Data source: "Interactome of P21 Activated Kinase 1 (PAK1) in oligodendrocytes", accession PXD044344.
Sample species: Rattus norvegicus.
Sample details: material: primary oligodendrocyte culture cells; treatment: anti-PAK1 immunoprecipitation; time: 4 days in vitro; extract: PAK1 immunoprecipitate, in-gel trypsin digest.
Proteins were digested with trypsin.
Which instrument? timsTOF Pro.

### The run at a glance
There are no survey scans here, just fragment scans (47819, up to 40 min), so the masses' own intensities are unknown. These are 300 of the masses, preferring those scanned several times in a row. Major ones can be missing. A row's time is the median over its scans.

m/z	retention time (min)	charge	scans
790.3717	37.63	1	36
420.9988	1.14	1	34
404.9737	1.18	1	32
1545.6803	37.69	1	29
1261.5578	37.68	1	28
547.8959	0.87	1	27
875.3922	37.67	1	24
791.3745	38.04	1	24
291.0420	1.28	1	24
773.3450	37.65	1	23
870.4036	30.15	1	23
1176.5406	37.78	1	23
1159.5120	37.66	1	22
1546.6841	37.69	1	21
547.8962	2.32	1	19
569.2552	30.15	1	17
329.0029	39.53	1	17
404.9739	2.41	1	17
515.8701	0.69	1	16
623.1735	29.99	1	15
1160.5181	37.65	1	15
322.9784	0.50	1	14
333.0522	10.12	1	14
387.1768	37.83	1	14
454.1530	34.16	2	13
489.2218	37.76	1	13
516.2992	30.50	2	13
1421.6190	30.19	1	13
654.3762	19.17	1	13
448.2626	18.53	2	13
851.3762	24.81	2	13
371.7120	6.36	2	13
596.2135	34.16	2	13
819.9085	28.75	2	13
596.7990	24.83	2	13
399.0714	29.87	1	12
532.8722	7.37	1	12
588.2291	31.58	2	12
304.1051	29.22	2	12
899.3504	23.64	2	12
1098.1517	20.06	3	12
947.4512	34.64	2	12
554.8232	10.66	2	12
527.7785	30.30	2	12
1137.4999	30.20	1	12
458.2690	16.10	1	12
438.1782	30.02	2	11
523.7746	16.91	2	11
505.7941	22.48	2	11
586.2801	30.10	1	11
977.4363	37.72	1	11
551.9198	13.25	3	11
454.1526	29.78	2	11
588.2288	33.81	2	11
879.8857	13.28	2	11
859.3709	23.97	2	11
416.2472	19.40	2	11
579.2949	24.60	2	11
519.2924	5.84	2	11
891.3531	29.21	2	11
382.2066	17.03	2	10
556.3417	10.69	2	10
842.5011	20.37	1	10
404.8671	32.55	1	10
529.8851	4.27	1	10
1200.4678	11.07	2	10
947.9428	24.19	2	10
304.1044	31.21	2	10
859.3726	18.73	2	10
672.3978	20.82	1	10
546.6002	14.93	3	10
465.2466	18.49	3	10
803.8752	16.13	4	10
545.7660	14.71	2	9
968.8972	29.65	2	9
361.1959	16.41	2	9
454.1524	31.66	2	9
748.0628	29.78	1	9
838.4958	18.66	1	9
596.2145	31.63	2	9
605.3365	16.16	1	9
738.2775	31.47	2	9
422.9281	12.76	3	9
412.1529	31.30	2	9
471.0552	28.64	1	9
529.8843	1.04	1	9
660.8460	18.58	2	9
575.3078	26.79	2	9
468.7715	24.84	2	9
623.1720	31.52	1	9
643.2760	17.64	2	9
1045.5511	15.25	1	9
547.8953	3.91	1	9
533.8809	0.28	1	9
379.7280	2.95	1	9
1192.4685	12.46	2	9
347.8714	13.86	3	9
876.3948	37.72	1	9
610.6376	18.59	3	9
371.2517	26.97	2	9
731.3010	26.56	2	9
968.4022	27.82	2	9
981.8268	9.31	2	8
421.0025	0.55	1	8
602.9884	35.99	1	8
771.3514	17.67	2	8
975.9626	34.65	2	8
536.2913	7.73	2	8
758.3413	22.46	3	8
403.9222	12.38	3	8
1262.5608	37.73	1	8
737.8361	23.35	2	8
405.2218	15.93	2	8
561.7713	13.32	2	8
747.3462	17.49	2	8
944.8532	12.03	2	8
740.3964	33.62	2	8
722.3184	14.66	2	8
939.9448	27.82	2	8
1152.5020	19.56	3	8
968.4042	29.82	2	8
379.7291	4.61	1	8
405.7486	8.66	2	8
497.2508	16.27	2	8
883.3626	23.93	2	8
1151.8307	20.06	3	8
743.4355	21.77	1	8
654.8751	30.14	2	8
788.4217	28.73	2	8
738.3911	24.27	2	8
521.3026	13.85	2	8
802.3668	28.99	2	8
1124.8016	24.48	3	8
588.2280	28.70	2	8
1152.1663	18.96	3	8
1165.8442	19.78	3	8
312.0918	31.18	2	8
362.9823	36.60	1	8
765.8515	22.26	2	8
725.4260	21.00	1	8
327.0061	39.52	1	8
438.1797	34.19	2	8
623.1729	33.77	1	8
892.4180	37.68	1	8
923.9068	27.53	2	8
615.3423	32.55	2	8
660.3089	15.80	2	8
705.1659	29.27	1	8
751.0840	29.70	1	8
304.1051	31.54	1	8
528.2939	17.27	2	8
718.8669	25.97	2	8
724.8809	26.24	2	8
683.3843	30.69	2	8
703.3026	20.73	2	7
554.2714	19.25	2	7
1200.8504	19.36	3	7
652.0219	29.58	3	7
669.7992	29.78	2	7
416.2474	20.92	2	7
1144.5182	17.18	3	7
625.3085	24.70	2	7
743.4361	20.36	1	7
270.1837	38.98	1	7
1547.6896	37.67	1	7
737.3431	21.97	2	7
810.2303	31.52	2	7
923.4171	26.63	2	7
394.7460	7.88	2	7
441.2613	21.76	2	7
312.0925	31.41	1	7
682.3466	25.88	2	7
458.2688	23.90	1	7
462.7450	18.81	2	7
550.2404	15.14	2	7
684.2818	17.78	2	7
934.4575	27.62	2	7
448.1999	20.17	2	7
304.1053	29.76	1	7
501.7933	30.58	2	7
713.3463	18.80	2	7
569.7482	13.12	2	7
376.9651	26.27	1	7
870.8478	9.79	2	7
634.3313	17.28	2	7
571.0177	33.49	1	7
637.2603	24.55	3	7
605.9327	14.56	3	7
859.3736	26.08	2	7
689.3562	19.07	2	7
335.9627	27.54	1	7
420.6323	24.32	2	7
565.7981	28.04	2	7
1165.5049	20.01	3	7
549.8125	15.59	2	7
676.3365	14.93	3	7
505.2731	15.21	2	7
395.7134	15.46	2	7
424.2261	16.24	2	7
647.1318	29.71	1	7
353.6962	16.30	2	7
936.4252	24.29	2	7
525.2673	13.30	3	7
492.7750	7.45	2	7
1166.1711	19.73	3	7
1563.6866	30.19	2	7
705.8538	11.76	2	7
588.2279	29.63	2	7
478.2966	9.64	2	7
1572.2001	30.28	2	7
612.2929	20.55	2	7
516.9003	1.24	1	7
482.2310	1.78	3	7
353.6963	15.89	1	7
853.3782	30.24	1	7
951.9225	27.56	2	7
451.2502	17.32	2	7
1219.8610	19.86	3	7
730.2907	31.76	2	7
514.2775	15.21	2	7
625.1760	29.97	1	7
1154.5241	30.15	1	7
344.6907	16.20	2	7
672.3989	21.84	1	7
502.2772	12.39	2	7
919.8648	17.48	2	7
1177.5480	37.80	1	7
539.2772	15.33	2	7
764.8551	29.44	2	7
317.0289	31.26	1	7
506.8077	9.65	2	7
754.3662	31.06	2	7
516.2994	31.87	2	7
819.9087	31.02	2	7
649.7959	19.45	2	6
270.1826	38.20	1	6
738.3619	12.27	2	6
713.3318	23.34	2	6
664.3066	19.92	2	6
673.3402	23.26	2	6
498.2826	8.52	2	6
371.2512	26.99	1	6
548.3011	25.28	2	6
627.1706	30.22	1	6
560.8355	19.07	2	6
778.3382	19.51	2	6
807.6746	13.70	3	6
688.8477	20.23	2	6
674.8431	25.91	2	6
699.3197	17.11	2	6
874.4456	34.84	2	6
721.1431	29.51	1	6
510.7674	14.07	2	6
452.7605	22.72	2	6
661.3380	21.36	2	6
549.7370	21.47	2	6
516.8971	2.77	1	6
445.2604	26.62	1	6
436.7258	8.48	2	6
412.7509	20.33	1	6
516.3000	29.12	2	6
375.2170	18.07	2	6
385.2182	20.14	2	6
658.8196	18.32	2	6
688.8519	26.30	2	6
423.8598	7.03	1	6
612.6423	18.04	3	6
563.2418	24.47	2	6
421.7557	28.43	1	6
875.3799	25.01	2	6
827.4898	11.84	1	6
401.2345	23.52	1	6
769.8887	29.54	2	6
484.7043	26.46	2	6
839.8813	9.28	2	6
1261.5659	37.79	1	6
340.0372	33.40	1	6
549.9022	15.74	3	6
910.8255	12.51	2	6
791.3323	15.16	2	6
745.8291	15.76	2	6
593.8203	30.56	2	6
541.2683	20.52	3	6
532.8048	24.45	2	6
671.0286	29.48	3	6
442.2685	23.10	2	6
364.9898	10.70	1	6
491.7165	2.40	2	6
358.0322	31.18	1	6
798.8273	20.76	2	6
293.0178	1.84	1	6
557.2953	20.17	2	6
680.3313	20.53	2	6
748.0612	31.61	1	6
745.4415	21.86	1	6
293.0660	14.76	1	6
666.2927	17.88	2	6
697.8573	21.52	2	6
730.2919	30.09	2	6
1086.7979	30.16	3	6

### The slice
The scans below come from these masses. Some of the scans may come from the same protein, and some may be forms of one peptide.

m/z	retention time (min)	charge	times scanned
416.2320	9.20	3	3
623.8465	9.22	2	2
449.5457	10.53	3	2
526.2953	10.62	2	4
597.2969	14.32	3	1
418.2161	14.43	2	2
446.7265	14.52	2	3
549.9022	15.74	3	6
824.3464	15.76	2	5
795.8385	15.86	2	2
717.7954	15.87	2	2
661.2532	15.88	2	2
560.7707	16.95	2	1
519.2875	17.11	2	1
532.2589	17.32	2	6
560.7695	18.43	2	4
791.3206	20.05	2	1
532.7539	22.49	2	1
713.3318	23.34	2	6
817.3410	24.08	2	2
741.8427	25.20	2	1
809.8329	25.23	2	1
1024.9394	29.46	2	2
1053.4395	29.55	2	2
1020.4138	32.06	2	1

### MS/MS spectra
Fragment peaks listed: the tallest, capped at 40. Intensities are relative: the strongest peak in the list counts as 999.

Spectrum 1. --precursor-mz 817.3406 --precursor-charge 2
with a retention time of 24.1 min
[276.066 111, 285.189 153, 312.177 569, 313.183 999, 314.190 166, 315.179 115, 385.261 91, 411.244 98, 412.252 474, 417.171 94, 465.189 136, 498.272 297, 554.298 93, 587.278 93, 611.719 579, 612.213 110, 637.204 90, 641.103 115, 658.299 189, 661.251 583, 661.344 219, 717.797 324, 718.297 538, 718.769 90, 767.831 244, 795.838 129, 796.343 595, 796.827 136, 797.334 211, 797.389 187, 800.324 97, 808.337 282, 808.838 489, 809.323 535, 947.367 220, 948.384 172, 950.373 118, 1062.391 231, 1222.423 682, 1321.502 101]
Fragment annotation:
a(3)	285.189
y(2)	312.177
b(3)	313.183
y(3)	411.244
b(4)	412.252
y(7)-H2O++	465.189
y(4)	498.272
y(9)++	611.719
y(5)	658.299
y(10)++	661.251
y(11)++	717.797
y(11)++ isotope	718.297
y(6)-H2O	800.324
p-H2O++	808.337
p-NH3++	808.838
y(7)	947.367
y(8)	1062.391
y(9)	1222.423
y(10)	1321.502
Leading candidate: [+43.0058]-GVLVC[+57.0215]DEC[+57.0215]C[+57.0215]SVHR [probable, 90%]

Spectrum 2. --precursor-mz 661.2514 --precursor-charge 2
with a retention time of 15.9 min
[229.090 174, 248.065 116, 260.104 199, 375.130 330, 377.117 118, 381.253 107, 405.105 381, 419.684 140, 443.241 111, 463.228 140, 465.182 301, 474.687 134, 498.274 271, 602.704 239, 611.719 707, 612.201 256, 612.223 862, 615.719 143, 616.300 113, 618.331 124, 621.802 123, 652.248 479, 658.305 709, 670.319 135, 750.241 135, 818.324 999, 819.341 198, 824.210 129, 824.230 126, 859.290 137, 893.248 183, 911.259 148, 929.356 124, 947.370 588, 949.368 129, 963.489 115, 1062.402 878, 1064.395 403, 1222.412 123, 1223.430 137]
Relative to scan 1, the neutral mass is about 312.18 Da lighter. Recurring here: that scan's y(4), y(5), y(7), y(8) and y(9)++.
Fragment annotation:
b(2)	260.104
b(3)	375.130
int(C[+57.0215]DE)	405.105
y(7)-H2O++	465.182
y(4)	498.274
y(9)++	611.719
y(9)++ isotope	612.223
p-H2O++	652.248
y(5)	658.305
b(6)	824.230
b(7)-H2O	893.248
b(7)	911.259
y(7)-H2O	929.356
y(7)	947.370
y(8)	1062.402
Leading candidate: VC[+57.0215]DEC[+57.0215]C[+57.0215]SVHR [secure, 99%]

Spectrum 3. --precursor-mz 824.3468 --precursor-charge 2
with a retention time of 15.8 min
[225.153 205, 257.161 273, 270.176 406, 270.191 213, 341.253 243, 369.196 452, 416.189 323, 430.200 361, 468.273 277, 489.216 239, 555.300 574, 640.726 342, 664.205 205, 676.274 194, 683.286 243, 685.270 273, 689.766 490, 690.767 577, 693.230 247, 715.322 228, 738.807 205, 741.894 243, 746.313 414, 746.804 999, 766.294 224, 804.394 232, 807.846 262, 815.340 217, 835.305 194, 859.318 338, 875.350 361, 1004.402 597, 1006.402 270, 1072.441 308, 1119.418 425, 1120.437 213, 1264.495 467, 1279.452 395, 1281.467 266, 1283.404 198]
Fragment annotation:
b(3)	270.176
y(2)	369.196
y(3)	468.273
y(4)	555.300
y(10)++	689.766
y(5)	715.322
y(11)++	746.313
p-H2O++	815.340
y(6)	875.350
y(7)	1004.402
y(8)	1119.418
y(9)	1279.452
Leading candidate: GVLVC[+57.0215]DEC[+57.0215]C[+57.0215]SVH[+57.0215]R [favoured, 75%]; something unlisted [outside chance, 25%]

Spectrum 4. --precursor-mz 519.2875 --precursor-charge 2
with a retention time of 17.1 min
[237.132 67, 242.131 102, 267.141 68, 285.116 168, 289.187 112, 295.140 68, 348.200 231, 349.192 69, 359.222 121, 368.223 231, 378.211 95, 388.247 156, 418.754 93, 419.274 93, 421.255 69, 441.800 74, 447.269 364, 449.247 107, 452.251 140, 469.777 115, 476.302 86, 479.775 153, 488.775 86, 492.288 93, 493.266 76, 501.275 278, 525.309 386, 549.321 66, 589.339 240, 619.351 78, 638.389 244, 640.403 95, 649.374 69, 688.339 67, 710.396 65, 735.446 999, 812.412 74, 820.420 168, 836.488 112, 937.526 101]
Fragment annotation:
int(HV)	237.132
b(3)-H2O	285.116
y(3)	289.187
int(PLH)	348.200
y(7)++	368.223
y(4)	388.247
y(8)++	418.754
int(PLHV)	447.269
int(TPLH)	449.247
y(5)	525.309
int(PLHVAA)	589.339
y(6)	638.389
y(7)	735.446
b(8)	820.420
y(8)	836.488
y(9)	937.526
Leading candidate: [+43.0058]-GTTPLHVAAK [probable, 85%]; something unlisted [outside chance, 15%]

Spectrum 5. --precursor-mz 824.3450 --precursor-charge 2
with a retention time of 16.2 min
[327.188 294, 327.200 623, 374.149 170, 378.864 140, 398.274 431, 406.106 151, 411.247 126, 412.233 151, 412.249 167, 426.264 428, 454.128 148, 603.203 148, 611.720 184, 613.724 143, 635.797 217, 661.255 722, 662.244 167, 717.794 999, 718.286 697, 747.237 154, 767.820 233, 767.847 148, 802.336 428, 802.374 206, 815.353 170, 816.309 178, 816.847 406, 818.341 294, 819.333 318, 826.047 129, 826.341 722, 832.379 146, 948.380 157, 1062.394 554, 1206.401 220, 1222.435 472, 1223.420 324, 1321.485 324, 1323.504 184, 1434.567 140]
Compared with scan 1, this peptide measures about 14.01 Da heavier. Shared peaks include scan 1's y(3), y(8), y(9), y(9)++, y(10), y(10)++ and y(11)++. Shifted by that mass: that scan's b(3) to 327.200, b(4) to 426.264.
Fragment annotation:
b(3)	327.200
a(4)	398.274
y(3)	411.247
b(4)	426.264
y(9)-NH3++	603.203
y(9)++	611.720
y(10)++	661.255
y(11)++	717.794
p-H2O++	815.353
y(6)	818.341
y(8)	1062.394
y(9)	1222.435
y(10)	1321.485
y(11)	1434.567
Leading candidate: [+57.0215]-GVLVC[+57.0215]DEC[+57.0215]C[+57.0215]SVHR [favoured, 75%]; something unlisted [outside chance, 25%]

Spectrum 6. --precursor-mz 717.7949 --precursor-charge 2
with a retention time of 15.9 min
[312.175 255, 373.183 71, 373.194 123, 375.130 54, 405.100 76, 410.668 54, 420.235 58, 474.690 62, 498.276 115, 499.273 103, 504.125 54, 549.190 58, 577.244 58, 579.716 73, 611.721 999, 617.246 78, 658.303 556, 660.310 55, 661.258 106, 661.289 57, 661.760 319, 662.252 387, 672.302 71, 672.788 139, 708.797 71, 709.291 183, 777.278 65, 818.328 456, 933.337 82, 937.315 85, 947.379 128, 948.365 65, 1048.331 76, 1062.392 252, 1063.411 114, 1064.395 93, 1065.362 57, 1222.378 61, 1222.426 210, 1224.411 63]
Relative to scan 2, the neutral mass is about 113.09 Da heavier. Shared peaks include scan 2's y(4), y(5), y(7), y(8) and y(9)++. Moved by the same mass: that scan's b(2) to 373.194 (b(3) here), b(6) to 937.315 (b(7) here).
Fragment annotation:
y(2)	312.175
b(3)	373.194
int(VC[+57.0215]D)	375.130
y(4)	498.276
y(9)++	611.721
b(5)	617.246
y(5)	658.303
y(10)++	661.258
p-H2O++	708.797
p-NH3++	709.291
b(6)	777.278
y(6)	818.328
b(7)	937.315
y(7)	947.379
y(8)	1062.392
y(9)	1222.426
Leading candidate: LVC[+57.0215]DEC[+57.0215]C[+57.0215]SVHR [secure, 99%]

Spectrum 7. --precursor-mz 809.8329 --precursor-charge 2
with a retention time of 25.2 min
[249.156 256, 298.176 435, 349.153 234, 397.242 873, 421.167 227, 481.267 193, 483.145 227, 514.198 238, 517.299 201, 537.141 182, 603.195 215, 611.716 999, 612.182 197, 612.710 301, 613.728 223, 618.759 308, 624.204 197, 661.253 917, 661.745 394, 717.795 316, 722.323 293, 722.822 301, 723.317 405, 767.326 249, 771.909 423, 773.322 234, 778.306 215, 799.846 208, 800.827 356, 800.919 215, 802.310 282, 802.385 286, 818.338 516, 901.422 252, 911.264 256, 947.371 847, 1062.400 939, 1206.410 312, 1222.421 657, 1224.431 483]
Against scan 1, the neutral mass is about 15.02 Da lighter. Shared peaks include scan 1's y(7), y(8), y(9), y(9)++, y(10)++ and y(11)++. Shifted by that mass: scan 1's b(3) to 298.176, b(4) to 397.242.
Fragment annotation:
b(3)	298.176
b(4)	397.242
int(EC[+57.0215]C[+57.0215]S)	537.141
y(9)-NH3++	603.195
y(9)++	611.716
y(10)++	661.253
y(11)++	717.795
y(12)++	767.326
p-H2O++	800.827
y(6)	818.338
y(7)	947.371
y(8)	1062.400
y(9)	1222.421
Leading candidate: [+27.9949]-GVLVC[+57.0215]DEC[+57.0215]C[+57.0215]SVHR [probable, 85%]; something unlisted [outside chance, 15%]

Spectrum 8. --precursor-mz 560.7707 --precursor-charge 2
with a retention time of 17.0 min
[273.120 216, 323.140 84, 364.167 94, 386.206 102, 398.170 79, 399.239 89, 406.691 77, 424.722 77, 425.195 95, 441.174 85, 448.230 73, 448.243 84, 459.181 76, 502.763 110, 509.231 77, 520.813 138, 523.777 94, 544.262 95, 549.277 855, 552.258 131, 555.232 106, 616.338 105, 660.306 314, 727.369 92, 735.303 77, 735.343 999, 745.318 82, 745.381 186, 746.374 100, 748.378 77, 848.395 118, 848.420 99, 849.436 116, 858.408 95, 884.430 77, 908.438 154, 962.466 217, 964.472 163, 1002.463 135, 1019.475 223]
Fragment annotation:
b(3)	273.120
b(4)	386.206
y(6)++	424.722
y(3)	448.230
y(4)	549.277
p-NH3++	552.258
b(5)-NH3	555.232
y(5)	735.343
y(6)	848.420
y(7)	962.466
y(8)-NH3	1002.463
y(8)	1019.475
Leading candidate: TGNLE[+57.0215]TC[+57.0215]LR [probable, 90%]

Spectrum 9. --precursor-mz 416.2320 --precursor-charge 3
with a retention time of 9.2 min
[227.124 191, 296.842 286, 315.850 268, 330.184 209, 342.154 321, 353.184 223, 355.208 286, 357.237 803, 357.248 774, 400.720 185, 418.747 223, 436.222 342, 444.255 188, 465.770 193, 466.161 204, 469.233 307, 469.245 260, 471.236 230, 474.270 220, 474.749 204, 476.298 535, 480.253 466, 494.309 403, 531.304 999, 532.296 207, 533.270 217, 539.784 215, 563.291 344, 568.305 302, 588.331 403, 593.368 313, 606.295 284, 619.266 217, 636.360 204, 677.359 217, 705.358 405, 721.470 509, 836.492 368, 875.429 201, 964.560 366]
Fragment annotation:
y(3)	357.248
y(7)++	418.747
y(8)-NH3++	474.270
y(4)-H2O	476.298
int(DKVH)	480.253
y(4)	494.309
y(9)++	531.304
int(PQDKV)	568.305
y(10)++	588.331
y(5)	593.368
y(6)	721.470
y(7)	836.492
y(8)	964.560
Leading candidate: ANPQDKVHPIK [secure, 99%]

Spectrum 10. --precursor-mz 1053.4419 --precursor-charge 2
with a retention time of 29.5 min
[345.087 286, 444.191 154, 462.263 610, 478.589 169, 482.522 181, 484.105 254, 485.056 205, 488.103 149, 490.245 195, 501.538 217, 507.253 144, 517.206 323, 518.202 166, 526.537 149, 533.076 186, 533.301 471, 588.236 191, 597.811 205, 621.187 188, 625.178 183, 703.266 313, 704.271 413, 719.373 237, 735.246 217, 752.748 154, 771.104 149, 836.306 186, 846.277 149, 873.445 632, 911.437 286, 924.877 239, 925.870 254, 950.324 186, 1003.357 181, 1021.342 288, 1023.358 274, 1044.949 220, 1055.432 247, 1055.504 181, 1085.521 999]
Fragment annotation:
y(4)	462.263
b(4)	517.206
y(5)	533.301
b(5)	588.236
b(6)	703.266
y(6)	719.373
y(8)	873.445
y(17)++	924.877
b(8)	950.324
b(9)-H2O	1003.357
b(9)	1021.342
p-NH3++	1044.949
y(10)	1085.521
Leading candidate: [+57.0215]-AEVC[+57.0215]ADC[+57.0215]SAPDPGWASISR [favoured, 70%]; something unlisted [outside chance, 30%]

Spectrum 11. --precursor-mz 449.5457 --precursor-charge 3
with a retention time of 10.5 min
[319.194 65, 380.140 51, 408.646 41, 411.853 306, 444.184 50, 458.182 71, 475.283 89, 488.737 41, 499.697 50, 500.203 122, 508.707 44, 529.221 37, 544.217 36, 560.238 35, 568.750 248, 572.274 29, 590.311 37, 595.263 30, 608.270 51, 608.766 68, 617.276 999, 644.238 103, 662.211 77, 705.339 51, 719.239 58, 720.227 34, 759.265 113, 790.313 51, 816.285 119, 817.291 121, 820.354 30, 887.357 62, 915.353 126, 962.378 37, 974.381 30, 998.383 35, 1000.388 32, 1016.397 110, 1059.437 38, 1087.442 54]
Fragment annotation:
y(3)	319.194
y(11)+++	411.853
y(5)	475.283
y(9)++	488.737
y(10)-NH3++	560.238
y(10)++	568.750
y(6)	590.311
y(11)-H2O++	608.270
y(11)-NH3++	608.766
y(11)++	617.276
int(PC[+57.0215]RDD)	644.238
y(7)	705.339
int(PC[+57.0215]RDDD)	759.265
y(8)	820.354
Leading candidate: LPC[+57.0215]RDDDGVTAK [secure, 99%]

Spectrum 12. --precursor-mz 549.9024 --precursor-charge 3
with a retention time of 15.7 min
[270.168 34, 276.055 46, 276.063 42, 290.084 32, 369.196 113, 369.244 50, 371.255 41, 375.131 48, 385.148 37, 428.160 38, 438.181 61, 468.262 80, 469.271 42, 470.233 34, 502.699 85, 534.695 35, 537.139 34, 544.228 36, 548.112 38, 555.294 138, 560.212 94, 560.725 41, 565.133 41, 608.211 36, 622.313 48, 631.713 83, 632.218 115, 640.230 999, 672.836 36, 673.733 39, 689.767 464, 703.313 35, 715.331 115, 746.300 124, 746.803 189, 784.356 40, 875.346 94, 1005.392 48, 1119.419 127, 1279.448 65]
Fragment annotation:
int(C[+57.0215]D)	276.063
y(2)	369.196
b(4)	369.244
int(VC[+57.0215]D)	375.131
y(6)++	438.181
y(3)	468.262
y(7)++	502.699
int(EC[+57.0215]C[+57.0215]S)	537.139
p-NH3+++	544.228
y(4)	555.294
y(8)++	560.212
int(C[+57.0215]DEC[+57.0215])	565.133
y(9)-NH3++	631.713
y(9)-NH3++ isotope	632.218
y(9)++	640.230
y(10)++	689.767
y(5)	715.331
y(11)++	746.300
y(11)++ isotope	746.803
y(6)	875.346
y(8)	1119.419
y(9)	1279.448
Leading candidate: GVLVC[+57.0215]DEC[+57.0215]C[+57.0215]SVH[+57.0215]R [favoured, 75%]; something unlisted [outside chance, 25%]

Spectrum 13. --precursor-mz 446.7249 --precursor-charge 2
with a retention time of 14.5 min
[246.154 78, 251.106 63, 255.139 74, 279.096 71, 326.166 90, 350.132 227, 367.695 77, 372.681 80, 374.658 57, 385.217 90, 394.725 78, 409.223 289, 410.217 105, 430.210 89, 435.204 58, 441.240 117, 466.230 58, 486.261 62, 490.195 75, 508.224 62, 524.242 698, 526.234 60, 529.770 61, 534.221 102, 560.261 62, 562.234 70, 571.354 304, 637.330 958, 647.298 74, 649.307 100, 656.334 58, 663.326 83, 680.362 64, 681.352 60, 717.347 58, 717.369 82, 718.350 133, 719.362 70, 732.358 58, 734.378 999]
Fragment annotation:
y(2)	246.154
int(DY)	279.096
int(DYA)	350.132
y(6)++	367.695
y(3)	409.223
b(4)-H2O	466.230
y(4)	524.242
y(5)	637.330
b(5)	647.298
y(6)-NH3	717.347
b(6)	718.350
y(6)	734.378
Leading candidate: [+57.0215]-TPIDYAR [probable, 85%]; something unlisted [outside chance, 15%]

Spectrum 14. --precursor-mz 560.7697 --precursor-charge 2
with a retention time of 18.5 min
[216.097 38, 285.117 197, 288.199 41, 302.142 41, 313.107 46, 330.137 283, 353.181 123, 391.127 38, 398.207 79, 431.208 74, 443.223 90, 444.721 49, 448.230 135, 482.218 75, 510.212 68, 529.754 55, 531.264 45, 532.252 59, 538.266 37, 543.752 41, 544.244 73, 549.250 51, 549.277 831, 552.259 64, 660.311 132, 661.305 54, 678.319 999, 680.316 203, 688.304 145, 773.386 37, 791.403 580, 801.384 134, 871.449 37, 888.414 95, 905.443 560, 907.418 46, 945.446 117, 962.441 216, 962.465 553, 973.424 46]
Fragment annotation:
b(2)	216.097
y(2)	288.199
a(3)	302.142
b(3)	330.137
int(ETC[+57.0215])	391.127
y(3)-NH3	431.208
b(4)	443.223
y(3)	448.230
y(4)-H2O	531.264
y(4)-NH3	532.252
y(4)	549.277
p-NH3++	552.259
y(5)-H2O	660.311
y(5)	678.319
y(6)-H2O	773.386
y(6)	791.403
y(7)-NH3	888.414
y(7)	905.443
y(8)-NH3	945.446
y(8)	962.465
Leading candidate: [+57.0215]-TGNLETC[+57.0215]LR [probable, 85%]; something unlisted [outside chance, 15%]

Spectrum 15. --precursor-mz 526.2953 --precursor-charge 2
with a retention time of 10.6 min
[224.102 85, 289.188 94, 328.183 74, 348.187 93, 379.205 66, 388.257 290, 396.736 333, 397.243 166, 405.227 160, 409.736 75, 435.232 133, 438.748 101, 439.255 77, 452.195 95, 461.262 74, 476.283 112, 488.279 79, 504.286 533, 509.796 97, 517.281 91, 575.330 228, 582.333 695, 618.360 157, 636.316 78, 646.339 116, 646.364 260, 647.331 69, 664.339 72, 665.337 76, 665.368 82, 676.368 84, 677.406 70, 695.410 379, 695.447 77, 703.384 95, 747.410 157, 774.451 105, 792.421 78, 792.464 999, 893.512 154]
Fragment annotation:
y(3)	289.188
y(4)	388.257
y(7)++	396.736
y(8)-NH3++	438.748
int(PLH[+57.0215]V)	504.286
p-H2O++	517.281
y(5)	582.333
b(6)-H2O	646.339
int(PLH[+57.0215]VAA)	646.364
b(6)	664.339
y(6)	695.410
y(7)	792.464
y(8)	893.512
Leading candidate: GTTPLH[+57.0215]VAAK [probable, 90%]

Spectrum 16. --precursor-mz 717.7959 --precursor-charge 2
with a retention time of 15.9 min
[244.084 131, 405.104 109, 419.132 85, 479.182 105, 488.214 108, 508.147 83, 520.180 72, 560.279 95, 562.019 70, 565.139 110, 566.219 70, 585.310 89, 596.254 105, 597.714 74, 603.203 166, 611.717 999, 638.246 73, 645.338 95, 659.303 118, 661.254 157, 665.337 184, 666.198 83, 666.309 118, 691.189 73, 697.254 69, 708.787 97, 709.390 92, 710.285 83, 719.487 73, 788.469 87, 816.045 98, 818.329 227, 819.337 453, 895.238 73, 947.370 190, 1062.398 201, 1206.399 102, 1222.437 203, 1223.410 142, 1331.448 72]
The same precursor as scan 6 and at about the same time. Recurring here: scan 6's y(6), y(7), y(8), y(9), y(9)++ and y(10)++.
Fragment annotation:
int(C[+57.0215]DE)	405.104
b(4)	488.214
y(9)-NH3++	603.203
y(9)++	611.717
y(10)++	661.254
p-H2O++	708.787
y(6)	818.329
y(7)	947.370
y(8)	1062.398
y(9)	1222.437
Leading candidate: LVC[+57.0215]DEC[+57.0215]C[+57.0215]SVHR [secure, 99%]

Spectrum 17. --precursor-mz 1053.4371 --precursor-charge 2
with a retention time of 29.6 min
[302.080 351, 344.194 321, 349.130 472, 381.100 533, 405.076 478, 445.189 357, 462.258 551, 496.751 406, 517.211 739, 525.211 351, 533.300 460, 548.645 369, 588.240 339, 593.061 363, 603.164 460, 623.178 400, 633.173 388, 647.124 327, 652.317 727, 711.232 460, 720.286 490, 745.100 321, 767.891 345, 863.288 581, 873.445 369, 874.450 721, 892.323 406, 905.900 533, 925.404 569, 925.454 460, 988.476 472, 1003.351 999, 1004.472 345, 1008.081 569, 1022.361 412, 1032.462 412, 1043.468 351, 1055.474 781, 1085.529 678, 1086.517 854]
Fragment annotation:
y(5)	533.300
b(5)	588.240
b(7)	863.288
y(8)	873.445
y(9)	988.476
b(9)-H2O	1003.351
y(10)	1085.529
Leading candidate: [+57.0215]-AEVC[+57.0215]ADC[+57.0215]SAPDPGWASISR [uncertain, 40%]; something unlisted [uncertain, 60%]

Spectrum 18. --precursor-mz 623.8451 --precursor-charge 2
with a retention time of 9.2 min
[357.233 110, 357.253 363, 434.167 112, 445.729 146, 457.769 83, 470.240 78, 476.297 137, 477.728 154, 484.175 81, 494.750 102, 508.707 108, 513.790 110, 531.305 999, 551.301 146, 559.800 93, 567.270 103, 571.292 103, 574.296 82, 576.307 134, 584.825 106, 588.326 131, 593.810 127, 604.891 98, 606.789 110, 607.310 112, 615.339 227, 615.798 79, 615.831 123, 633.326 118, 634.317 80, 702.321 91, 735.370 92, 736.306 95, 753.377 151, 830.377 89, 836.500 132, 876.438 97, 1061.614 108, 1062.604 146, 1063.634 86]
Same neutral mass as scan 9, in a different charge state and at about the same time. The peaks in common include that scan's y(3), y(7), y(9)++ and y(10)++.
Fragment annotation:
y(3)	357.253
b(8)++	445.729
y(4)-H2O	476.297
y(9)++	531.305
y(10)++	588.326
p-NH3++	615.339
b(7)-H2O	735.370
b(7)	753.377
y(7)	836.500
y(9)	1061.614
Leading candidate: ANPQDKVHPIK [secure, 98%]

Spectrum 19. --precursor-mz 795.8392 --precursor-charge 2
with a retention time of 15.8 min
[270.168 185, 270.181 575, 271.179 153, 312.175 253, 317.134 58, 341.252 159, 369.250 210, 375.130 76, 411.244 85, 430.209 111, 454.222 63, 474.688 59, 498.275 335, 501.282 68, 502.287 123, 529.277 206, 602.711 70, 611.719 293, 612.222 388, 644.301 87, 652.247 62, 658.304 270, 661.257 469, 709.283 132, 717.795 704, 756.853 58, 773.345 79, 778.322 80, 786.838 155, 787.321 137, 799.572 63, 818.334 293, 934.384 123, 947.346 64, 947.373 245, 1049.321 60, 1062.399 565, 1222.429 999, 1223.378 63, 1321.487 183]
Against scan 7, this peptide measures about 27.99 Da lighter. Shared peaks include scan 7's y(6), y(7), y(8), y(9), y(9)++, y(10)++ and y(11)++. Moved by the same mass: scan 7's b(3) to 270.181, b(4) to 369.250.
Fragment annotation:
b(3)	270.181
y(2)	312.175
a(4)	341.252
b(4)	369.250
int(VC[+57.0215]D)	375.130
y(3)	411.244
y(4)	498.275
a(5)	501.282
b(5)	529.277
y(9)-H2O++	602.711
y(9)++	611.719
y(9)++ isotope	612.222
b(6)	644.301
y(10)-H2O++	652.247
y(5)	658.304
y(10)++	661.257
y(11)-NH3++	709.283
y(11)++	717.795
b(7)	773.345
p-H2O++	786.838
p-NH3++	787.321
y(6)	818.334
y(7)	947.373
y(8)	1062.399
y(9)	1222.429
y(10)	1321.487
Leading candidate: GVLVC[+57.0215]DEC[+57.0215]C[+57.0215]SVHR [secure, 99%]

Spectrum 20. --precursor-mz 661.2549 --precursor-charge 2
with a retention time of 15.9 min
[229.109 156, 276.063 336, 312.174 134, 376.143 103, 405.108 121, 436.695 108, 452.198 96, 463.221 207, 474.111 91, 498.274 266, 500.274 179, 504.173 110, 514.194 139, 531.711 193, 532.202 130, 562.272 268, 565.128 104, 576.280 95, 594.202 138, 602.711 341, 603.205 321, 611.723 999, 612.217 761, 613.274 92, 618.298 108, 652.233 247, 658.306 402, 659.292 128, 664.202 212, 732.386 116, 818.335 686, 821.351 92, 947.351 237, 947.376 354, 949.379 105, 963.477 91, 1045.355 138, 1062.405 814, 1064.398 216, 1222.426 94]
The same precursor as scan 2 and at about the same time. The peaks in common include scan 2's y(4), y(5), y(7), y(8) and y(9)++.
Fragment annotation:
int(C[+57.0215]D)	276.063
y(2)	312.174
int(C[+57.0215]DE)	405.108
y(4)	498.274
b(4)	504.173
y(8)++	531.711
y(9)-H2O++	602.711
y(9)-NH3++	603.205
y(9)++	611.723
y(5)	658.306
b(5)	664.202
y(6)	818.335
y(7)	947.376
y(8)	1062.405
y(9)	1222.426
Leading candidate: VC[+57.0215]DEC[+57.0215]C[+57.0215]SVHR [secure, 99%]

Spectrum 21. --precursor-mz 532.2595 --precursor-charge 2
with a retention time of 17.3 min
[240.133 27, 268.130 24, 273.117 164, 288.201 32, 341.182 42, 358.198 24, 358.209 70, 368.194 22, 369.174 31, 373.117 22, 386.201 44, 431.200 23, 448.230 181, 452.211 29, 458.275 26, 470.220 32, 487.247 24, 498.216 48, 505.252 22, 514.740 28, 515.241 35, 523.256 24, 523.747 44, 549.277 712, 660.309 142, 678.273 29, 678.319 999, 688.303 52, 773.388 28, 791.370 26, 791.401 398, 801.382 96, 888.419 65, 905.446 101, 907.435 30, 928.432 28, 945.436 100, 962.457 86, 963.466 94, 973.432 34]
Relative to scan 14, the neutral mass is about 57.02 Da lighter. Shared peaks include scan 14's y(2), y(3), y(4), y(5), y(6), y(7) and y(8). Moved by the same mass: scan 14's b(3) to 273.117, b(4) to 386.201.
Fragment annotation:
b(3)	273.117
y(2)	288.201
b(4)-H2O	368.194
b(4)-NH3	369.174
b(4)	386.201
y(3)-NH3	431.200
y(3)	448.230
a(5)	487.247
b(5)-NH3	498.216
b(5)	515.241
p-H2O++	523.256
p-NH3++	523.747
y(4)	549.277
y(5)-H2O	660.309
y(5)	678.319
y(6)-H2O	773.388
y(6)	791.401
y(7)-NH3	888.419
y(7)	905.446
y(8)-NH3	945.436
y(8)	962.457
y(8) isotope	963.466
Leading candidate: TGNLETC[+57.0215]LR [secure, 99%]

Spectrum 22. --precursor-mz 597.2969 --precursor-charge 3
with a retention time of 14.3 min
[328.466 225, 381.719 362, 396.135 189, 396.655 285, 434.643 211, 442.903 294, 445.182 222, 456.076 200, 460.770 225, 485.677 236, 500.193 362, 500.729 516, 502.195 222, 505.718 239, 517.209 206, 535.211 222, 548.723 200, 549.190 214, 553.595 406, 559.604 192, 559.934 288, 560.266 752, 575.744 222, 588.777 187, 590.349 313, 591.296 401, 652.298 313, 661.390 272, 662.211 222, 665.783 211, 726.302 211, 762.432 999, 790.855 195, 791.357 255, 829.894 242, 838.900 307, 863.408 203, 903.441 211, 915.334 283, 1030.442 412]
Relative to scan 11, this peptide measures about 443.25 Da heavier. Moved by the same mass, divided by the ion's charge: scan 11's y(3) to 762.432 (y(7) here), y(11)++ to 838.900 (y(15)++ here), y(11)+++ to 559.604 (y(15)+++ here).
Fragment annotation:
y(7)++	381.719
b(9)-H2O++	505.718
y(15)+++	559.604
y(15)+++ isotope	559.934
y(5)	590.349
p-H2O+++	591.296
y(6)	661.390
y(7)	762.432
y(15)-H2O++	829.894
y(15)++	838.900
Leading candidate: LPC[+57.0215]RDDDGVTAKDLSK [probable, 90%]

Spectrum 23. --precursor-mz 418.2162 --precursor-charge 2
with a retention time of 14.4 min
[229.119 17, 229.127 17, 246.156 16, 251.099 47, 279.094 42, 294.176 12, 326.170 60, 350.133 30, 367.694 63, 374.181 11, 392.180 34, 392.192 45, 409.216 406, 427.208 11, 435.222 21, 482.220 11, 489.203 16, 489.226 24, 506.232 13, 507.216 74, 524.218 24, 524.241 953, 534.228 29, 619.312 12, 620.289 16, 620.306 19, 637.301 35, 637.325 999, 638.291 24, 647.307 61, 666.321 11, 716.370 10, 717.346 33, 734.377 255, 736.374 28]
Against scan 13, the neutral mass is about 57.02 Da lighter. Shared peaks include that scan's y(2), y(3), y(4), y(5), y(6) and y(6)++.
Fragment annotation:
y(2)-NH3	229.127
y(2)	246.156
int(DY-CO)	251.099
int(DY)	279.094
b(3)-H2O	294.176
int(PID)	326.170
int(DYA)	350.133
y(6)++	367.694
int(IDY)	392.180
y(3)-NH3	392.192
y(3)	409.216
y(4)-H2O	506.232
y(4)-NH3	507.216
y(4)	524.241
y(5)-H2O	619.312
y(5)	637.325
y(6)-H2O	716.370
y(6)-NH3	717.346
y(6)	734.377
Leading candidate: TPIDYAR [secure, 99%]

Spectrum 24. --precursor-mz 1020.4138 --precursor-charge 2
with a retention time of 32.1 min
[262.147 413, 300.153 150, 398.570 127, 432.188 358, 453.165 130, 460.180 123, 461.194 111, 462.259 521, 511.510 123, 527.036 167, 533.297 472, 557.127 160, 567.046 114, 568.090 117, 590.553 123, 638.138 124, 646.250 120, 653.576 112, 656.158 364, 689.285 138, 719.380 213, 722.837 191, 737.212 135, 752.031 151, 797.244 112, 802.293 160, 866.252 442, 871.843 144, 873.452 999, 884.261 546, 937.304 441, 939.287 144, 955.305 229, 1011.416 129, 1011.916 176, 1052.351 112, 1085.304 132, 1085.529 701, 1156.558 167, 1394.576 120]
Fragment annotation:
y(2)	262.147
b(3)	300.153
a(4)	432.188
b(4)	460.180
y(4)	462.259
y(5)	533.297
b(6)	646.250
y(13)-NH3++	689.285
y(6)	719.380
b(7)	797.244
b(8)-H2O	866.252
y(8)	873.452
b(8)	884.261
b(9)-H2O	937.304
b(9)	955.305
p-H2O++	1011.416
p-NH3++	1011.916
b(10)	1052.351
y(10)	1085.529
y(11)	1156.558
y(13)	1394.576
Leading candidate: AEVC[+57.0215]ADC[+47.9847]SAPDPGWASISR [probable, 90%]

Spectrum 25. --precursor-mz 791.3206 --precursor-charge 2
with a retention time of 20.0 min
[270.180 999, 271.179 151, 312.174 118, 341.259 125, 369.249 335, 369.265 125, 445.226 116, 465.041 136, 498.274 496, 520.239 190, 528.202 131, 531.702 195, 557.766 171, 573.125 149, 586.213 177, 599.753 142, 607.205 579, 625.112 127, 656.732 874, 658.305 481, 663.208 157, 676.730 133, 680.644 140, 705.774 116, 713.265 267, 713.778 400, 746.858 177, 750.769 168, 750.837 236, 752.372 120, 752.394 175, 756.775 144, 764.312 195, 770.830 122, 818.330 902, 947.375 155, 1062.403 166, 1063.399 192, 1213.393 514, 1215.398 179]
Relative to scan 19, this peptide measures about 9.04 Da lighter. Shared peaks include scan 19's b(3), b(4), y(2), y(4), y(5), y(6), y(7) and y(8). Shifted by that mass, divided by the ion's charge: that scan's b(5) to 520.239, b(7) to 764.312, y(9) to 1213.393, y(9)++ to 607.205, y(10)++ to 656.732.
Fragment annotation:
b(3)	270.180
y(2)	312.174
b(4)	369.249
y(4)	498.274
b(5)	520.239
y(8)++	531.702
y(9)++	607.205
y(10)++	656.732
y(5)	658.305
y(11)++	713.265
b(7)	764.312
y(6)	818.330
y(7)	947.375
y(8)	1062.403
y(8) isotope	1063.399
y(9)	1213.393
Leading candidate: GVLVC[+47.9847]DEC[+57.0215]C[+57.0215]SVHR [probable, 90%]

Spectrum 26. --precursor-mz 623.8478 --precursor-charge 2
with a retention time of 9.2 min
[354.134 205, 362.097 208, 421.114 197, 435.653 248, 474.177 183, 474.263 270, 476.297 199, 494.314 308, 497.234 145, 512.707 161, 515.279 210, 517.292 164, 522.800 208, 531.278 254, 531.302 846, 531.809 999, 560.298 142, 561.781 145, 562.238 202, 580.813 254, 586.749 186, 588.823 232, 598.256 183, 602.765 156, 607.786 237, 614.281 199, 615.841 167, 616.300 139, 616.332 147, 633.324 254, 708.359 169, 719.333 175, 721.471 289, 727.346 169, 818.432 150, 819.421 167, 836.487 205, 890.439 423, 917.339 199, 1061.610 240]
The same precursor as scan 18 and at about the same time. Shared peaks include scan 18's y(7), y(9) and y(9)++.
Fragment annotation:
y(8)-NH3++	474.263
y(4)-H2O	476.297
y(4)	494.314
y(9)-NH3++	522.800
y(9)++	531.302
y(6)	721.471
y(7)	836.487
b(8)	890.439
y(9)	1061.610
Leading candidate: ANPQDKVHPIK [secure, 98%]

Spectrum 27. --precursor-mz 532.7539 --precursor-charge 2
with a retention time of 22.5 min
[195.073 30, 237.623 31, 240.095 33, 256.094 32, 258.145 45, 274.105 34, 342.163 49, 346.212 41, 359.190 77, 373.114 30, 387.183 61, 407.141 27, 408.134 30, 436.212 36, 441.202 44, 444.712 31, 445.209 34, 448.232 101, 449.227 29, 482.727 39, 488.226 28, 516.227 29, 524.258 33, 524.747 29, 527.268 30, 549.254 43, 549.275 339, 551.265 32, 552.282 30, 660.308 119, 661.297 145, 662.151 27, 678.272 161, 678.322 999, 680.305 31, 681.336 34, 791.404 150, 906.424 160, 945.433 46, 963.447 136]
Compared with scan 21, this peptide measures about 0.99 Da heavier. The peaks in common include scan 21's y(3), y(4), y(5) and y(6). Moved by the same mass: scan 21's b(3) to 274.105, b(4) to 387.183, b(5) to 516.227, y(7) to 906.424, y(8) to 963.447.
Fragment annotation:
b(3)-H2O	256.094
b(3)	274.105
a(4)	359.190
b(4)	387.183
y(7)-H2O++	444.712
y(7)-NH3++	445.209
y(3)	448.232
b(5)	516.227
y(4)	549.275
y(5)-H2O	660.308
y(5)-NH3	661.297
y(5)	678.322
y(6)	791.404
y(7)	906.424
y(8)-H2O	945.433
y(8)	963.447
Leading candidate: TGN[+0.9840]LETC[+57.0215]LR [secure, 99%]

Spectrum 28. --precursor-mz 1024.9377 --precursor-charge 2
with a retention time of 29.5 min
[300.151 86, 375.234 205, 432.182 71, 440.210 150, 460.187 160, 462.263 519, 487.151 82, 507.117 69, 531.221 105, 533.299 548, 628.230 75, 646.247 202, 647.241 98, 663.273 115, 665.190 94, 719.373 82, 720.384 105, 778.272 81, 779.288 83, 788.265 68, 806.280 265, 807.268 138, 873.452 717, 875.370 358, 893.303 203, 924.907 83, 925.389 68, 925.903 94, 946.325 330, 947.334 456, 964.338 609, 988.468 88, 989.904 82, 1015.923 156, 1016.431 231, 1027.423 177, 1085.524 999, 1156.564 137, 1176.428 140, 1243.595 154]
Compared with scan 24, this peptide measures about 9.05 Da heavier. Shared peaks include scan 24's b(4), b(6), y(4), y(5), y(6), y(8), y(10) and y(11). Shifted by that mass: that scan's b(7) to 806.280, b(8) to 893.303, b(9) to 964.338.
Fragment annotation:
b(3)	300.151
y(3)	375.234
b(4)	460.187
y(4)	462.263
b(5)	531.221
y(5)	533.299
b(6)-H2O	628.230
b(6)	646.247
y(6)	719.373
b(7)-H2O	788.265
b(7)	806.280
y(8)	873.452
y(16)++	875.370
b(8)	893.303
y(17)++	924.907
b(9)-H2O	946.325
b(9)	964.338
y(9)	988.468
p-H2O++	1015.923
p-NH3++	1016.431
y(10)	1085.524
y(11)	1156.564
b(11)	1176.428
y(12)	1243.595
Leading candidate: AEVC[+57.0215]ADC[+57.0215]SAPDPGWASISR [secure, 99%]

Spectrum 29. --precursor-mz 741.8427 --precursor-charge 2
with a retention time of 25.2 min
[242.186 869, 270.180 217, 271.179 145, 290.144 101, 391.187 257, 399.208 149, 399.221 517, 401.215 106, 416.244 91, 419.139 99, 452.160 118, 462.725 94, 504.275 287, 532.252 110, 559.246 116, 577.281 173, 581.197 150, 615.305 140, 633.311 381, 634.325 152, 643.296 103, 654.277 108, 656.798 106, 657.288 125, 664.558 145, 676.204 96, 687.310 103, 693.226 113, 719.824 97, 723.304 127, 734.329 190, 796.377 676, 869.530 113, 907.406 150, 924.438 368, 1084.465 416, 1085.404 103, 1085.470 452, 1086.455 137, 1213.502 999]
Fragment annotation:
a(2)	242.186
b(2)	270.180
y(2)	290.144
y(3)	391.187
b(3)	399.221
int(C[+57.0215]QY)	452.160
y(7)++	462.725
y(4)	504.275
b(4)	559.246
int(EC[+57.0215]QY)	581.197
y(5)-H2O	615.305
y(5)	633.311
y(10)++	656.798
b(5)	687.310
y(6)	796.377
y(7)-NH3	907.406
y(7)	924.438
y(8)	1084.465
y(8) isotope	1085.470
y(9)	1213.502
Leading candidate: [+57.0215]-LVEC[+57.0215]QYELTDR [probable, 90%]

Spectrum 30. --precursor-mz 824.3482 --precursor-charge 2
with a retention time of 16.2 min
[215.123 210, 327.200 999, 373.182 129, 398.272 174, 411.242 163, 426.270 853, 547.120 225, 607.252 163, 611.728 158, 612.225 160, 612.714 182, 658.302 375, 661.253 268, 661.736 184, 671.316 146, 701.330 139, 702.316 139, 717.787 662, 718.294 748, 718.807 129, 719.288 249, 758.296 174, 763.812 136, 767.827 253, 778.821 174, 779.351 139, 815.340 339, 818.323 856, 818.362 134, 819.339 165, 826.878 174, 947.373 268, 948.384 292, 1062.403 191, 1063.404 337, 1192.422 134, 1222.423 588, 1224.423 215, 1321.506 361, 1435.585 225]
Relative to scan 19, the neutral mass is about 57.02 Da heavier. Shared peaks include that scan's y(6), y(7), y(8), y(9), y(9)++, y(10), y(10)++ and y(11)++. Shifted by that mass: scan 19's b(3) to 327.200, b(4) to 426.270, b(6) to 701.330.
Fragment annotation:
b(3)	327.200
a(4)	398.272
y(3)	411.242
b(4)	426.270
y(9)++	611.728
y(9)++ isotope	612.225
y(5)	658.302
y(10)++	661.253
b(6)	701.330
y(11)++	717.787
y(11)++ isotope	718.294
p-H2O++	815.340
y(6)	818.323
y(7)	947.373
y(7) isotope	948.384
y(8)	1062.403
y(9)	1222.423
y(10)	1321.506
Leading candidate: [+57.0215]-GVLVC[+57.0215]DEC[+57.0215]C[+57.0215]SVHR [favoured, 75%]; something unlisted [outside chance, 25%]

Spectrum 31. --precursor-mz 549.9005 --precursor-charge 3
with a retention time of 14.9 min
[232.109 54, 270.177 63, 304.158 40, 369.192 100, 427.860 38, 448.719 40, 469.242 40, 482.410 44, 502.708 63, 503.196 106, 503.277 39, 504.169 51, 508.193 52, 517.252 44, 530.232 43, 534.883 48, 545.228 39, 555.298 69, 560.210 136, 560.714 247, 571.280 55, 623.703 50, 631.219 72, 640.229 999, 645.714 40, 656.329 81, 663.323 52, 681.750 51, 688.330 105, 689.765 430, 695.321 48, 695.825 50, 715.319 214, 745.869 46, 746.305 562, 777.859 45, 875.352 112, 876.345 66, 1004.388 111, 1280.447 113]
Relative to scan 19, the neutral mass is about 57.02 Da heavier. Recurring here: that scan's b(3). Moved by the same mass: that scan's y(2) to 369.192, y(4) to 555.298, y(5) to 715.319, y(6) to 875.352, y(7) to 1004.388.
Fragment annotation:
b(3)	270.177
y(2)	369.192
y(7)++	502.708
int(VC[+57.0215]DE)	504.169
y(4)	555.298
y(8)++	560.210
y(9)-H2O++	631.219
y(9)++	640.229
y(10)++	689.765
y(5)	715.319
y(11)++	746.305
y(6)	875.352
y(7)	1004.388
Leading candidate: GVLVC[+57.0215]DEC[+57.0215]C[+57.0215]SVH[+57.0215]R [favoured, 75%]; something unlisted [outside chance, 25%]

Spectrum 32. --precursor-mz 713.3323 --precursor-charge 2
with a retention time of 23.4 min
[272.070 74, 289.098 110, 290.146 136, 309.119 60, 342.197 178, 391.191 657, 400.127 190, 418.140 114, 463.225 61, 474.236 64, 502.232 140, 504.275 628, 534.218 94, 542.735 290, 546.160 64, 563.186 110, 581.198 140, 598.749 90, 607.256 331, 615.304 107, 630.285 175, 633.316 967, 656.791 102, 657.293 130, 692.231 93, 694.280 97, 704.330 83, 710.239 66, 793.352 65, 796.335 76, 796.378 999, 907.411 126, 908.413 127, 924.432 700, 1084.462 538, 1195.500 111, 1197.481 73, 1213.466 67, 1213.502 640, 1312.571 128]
Compared with scan 29, the neutral mass is about 57.02 Da lighter. Recurring here: that scan's y(3), y(4), y(5), y(6), y(7), y(8), y(9) and y(10)++. Moved by the same mass: scan 29's b(3) to 342.197, b(4) to 502.232, b(5) to 630.285.
Fragment annotation:
y(2)	290.146
b(3)	342.197
y(3)	391.191
a(4)	474.236
b(4)	502.232
y(4)	504.275
y(8)-NH3++	534.218
y(8)++	542.735
int(EC[+57.0215]QY)	581.198
y(9)-NH3++	598.749
y(9)++	607.256
y(5)-H2O	615.304
b(5)	630.285
y(5)	633.316
y(10)++	656.791
y(10)++ isotope	657.293
p-H2O++	704.330
b(6)	793.352
y(6)	796.378
y(7)-NH3	907.411
y(7)-NH3 isotope	908.413
y(7)	924.432
y(8)	1084.462
y(9)-H2O	1195.500
y(9)	1213.502
y(10)	1312.571
Leading candidate: LVEC[+57.0215]QYELTDR [secure, 99%]

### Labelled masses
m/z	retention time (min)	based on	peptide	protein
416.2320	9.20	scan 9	ANPQDKVHPIK	Git1
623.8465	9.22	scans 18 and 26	ANPQDKVHPIK	Git1
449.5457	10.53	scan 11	LPC[+57.0215]RDDDGVTAK	Git1
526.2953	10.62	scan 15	GTTPLH[+57.0215]VAAK	Git1
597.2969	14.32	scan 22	LPC[+57.0215]RDDDGVTAKDLSK	Git1
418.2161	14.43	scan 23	TPIDYAR	Git1 (or a close relative)
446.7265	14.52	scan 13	[+57.0215]-TPIDYAR	Git1 (or a close relative)
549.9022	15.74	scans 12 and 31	GVLVC[+57.0215]DEC[+57.0215]C[+57.0215]SVH[+57.0215]R (uncertain)	Git1, if the peptide is right
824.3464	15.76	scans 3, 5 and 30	[+57.0215]-GVLVC[+57.0215]DEC[+57.0215]C[+57.0215]SVHR (uncertain)	Git1, if the peptide is right
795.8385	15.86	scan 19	GVLVC[+57.0215]DEC[+57.0215]C[+57.0215]SVHR	Git1
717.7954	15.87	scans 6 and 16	LVC[+57.0215]DEC[+57.0215]C[+57.0215]SVHR	Git1
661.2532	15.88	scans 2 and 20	VC[+57.0215]DEC[+57.0215]C[+57.0215]SVHR	Git1
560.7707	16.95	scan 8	TGNLE[+57.0215]TC[+57.0215]LR	Git1 (or a close relative)
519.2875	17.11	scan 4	[+43.0058]-GTTPLHVAAK	Git1
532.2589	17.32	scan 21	TGNLETC[+57.0215]LR	Git1 (or a close relative)
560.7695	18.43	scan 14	[+57.0215]-TGNLETC[+57.0215]LR	Git1 (or a close relative)
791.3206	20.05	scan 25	GVLVC[+47.9847]DEC[+57.0215]C[+57.0215]SVHR	Git1
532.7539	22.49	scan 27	TGN[+0.9840]LETC[+57.0215]LR	Git1 (or a close relative)
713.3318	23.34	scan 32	LVEC[+57.0215]QYELTDR	Git1
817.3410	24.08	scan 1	[+43.0058]-GVLVC[+57.0215]DEC[+57.0215]C[+57.0215]SVHR	Git1
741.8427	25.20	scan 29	[+57.0215]-LVEC[+57.0215]QYELTDR	Git1
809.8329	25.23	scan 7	[+27.9949]-GVLVC[+57.0215]DEC[+57.0215]C[+57.0215]SVHR	Git1
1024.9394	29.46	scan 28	AEVC[+57.0215]ADC[+57.0215]SAPDPGWASISR	Git1
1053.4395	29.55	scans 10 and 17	[+57.0215]-AEVC[+57.0215]ADC[+57.0215]SAPDPGWASISR (uncertain)	Git1, if the peptide is right
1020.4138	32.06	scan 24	AEVC[+57.0215]ADC[+47.9847]SAPDPGWASISR	Git1

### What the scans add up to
- Scans 1, 2, 4, 6, 7, 8, 9, 11, 13, 14, 15, 16, 18, 19, 20, 21, 22, 23, 24, 25, 26, 27, 28, 29 and 32: 11 peptides of ARF GTPase-activating protein GIT1 (Git1, Q9Z272). These scans cover residues 8-39, 93-103, 120-135, 143-151, 167-176, 202-208 and 219-229 of its 770 residues. 2 of the peptides could also come from a close relative. Scans 3, 5, 10, 12, 17, 30 and 31 may belong here too.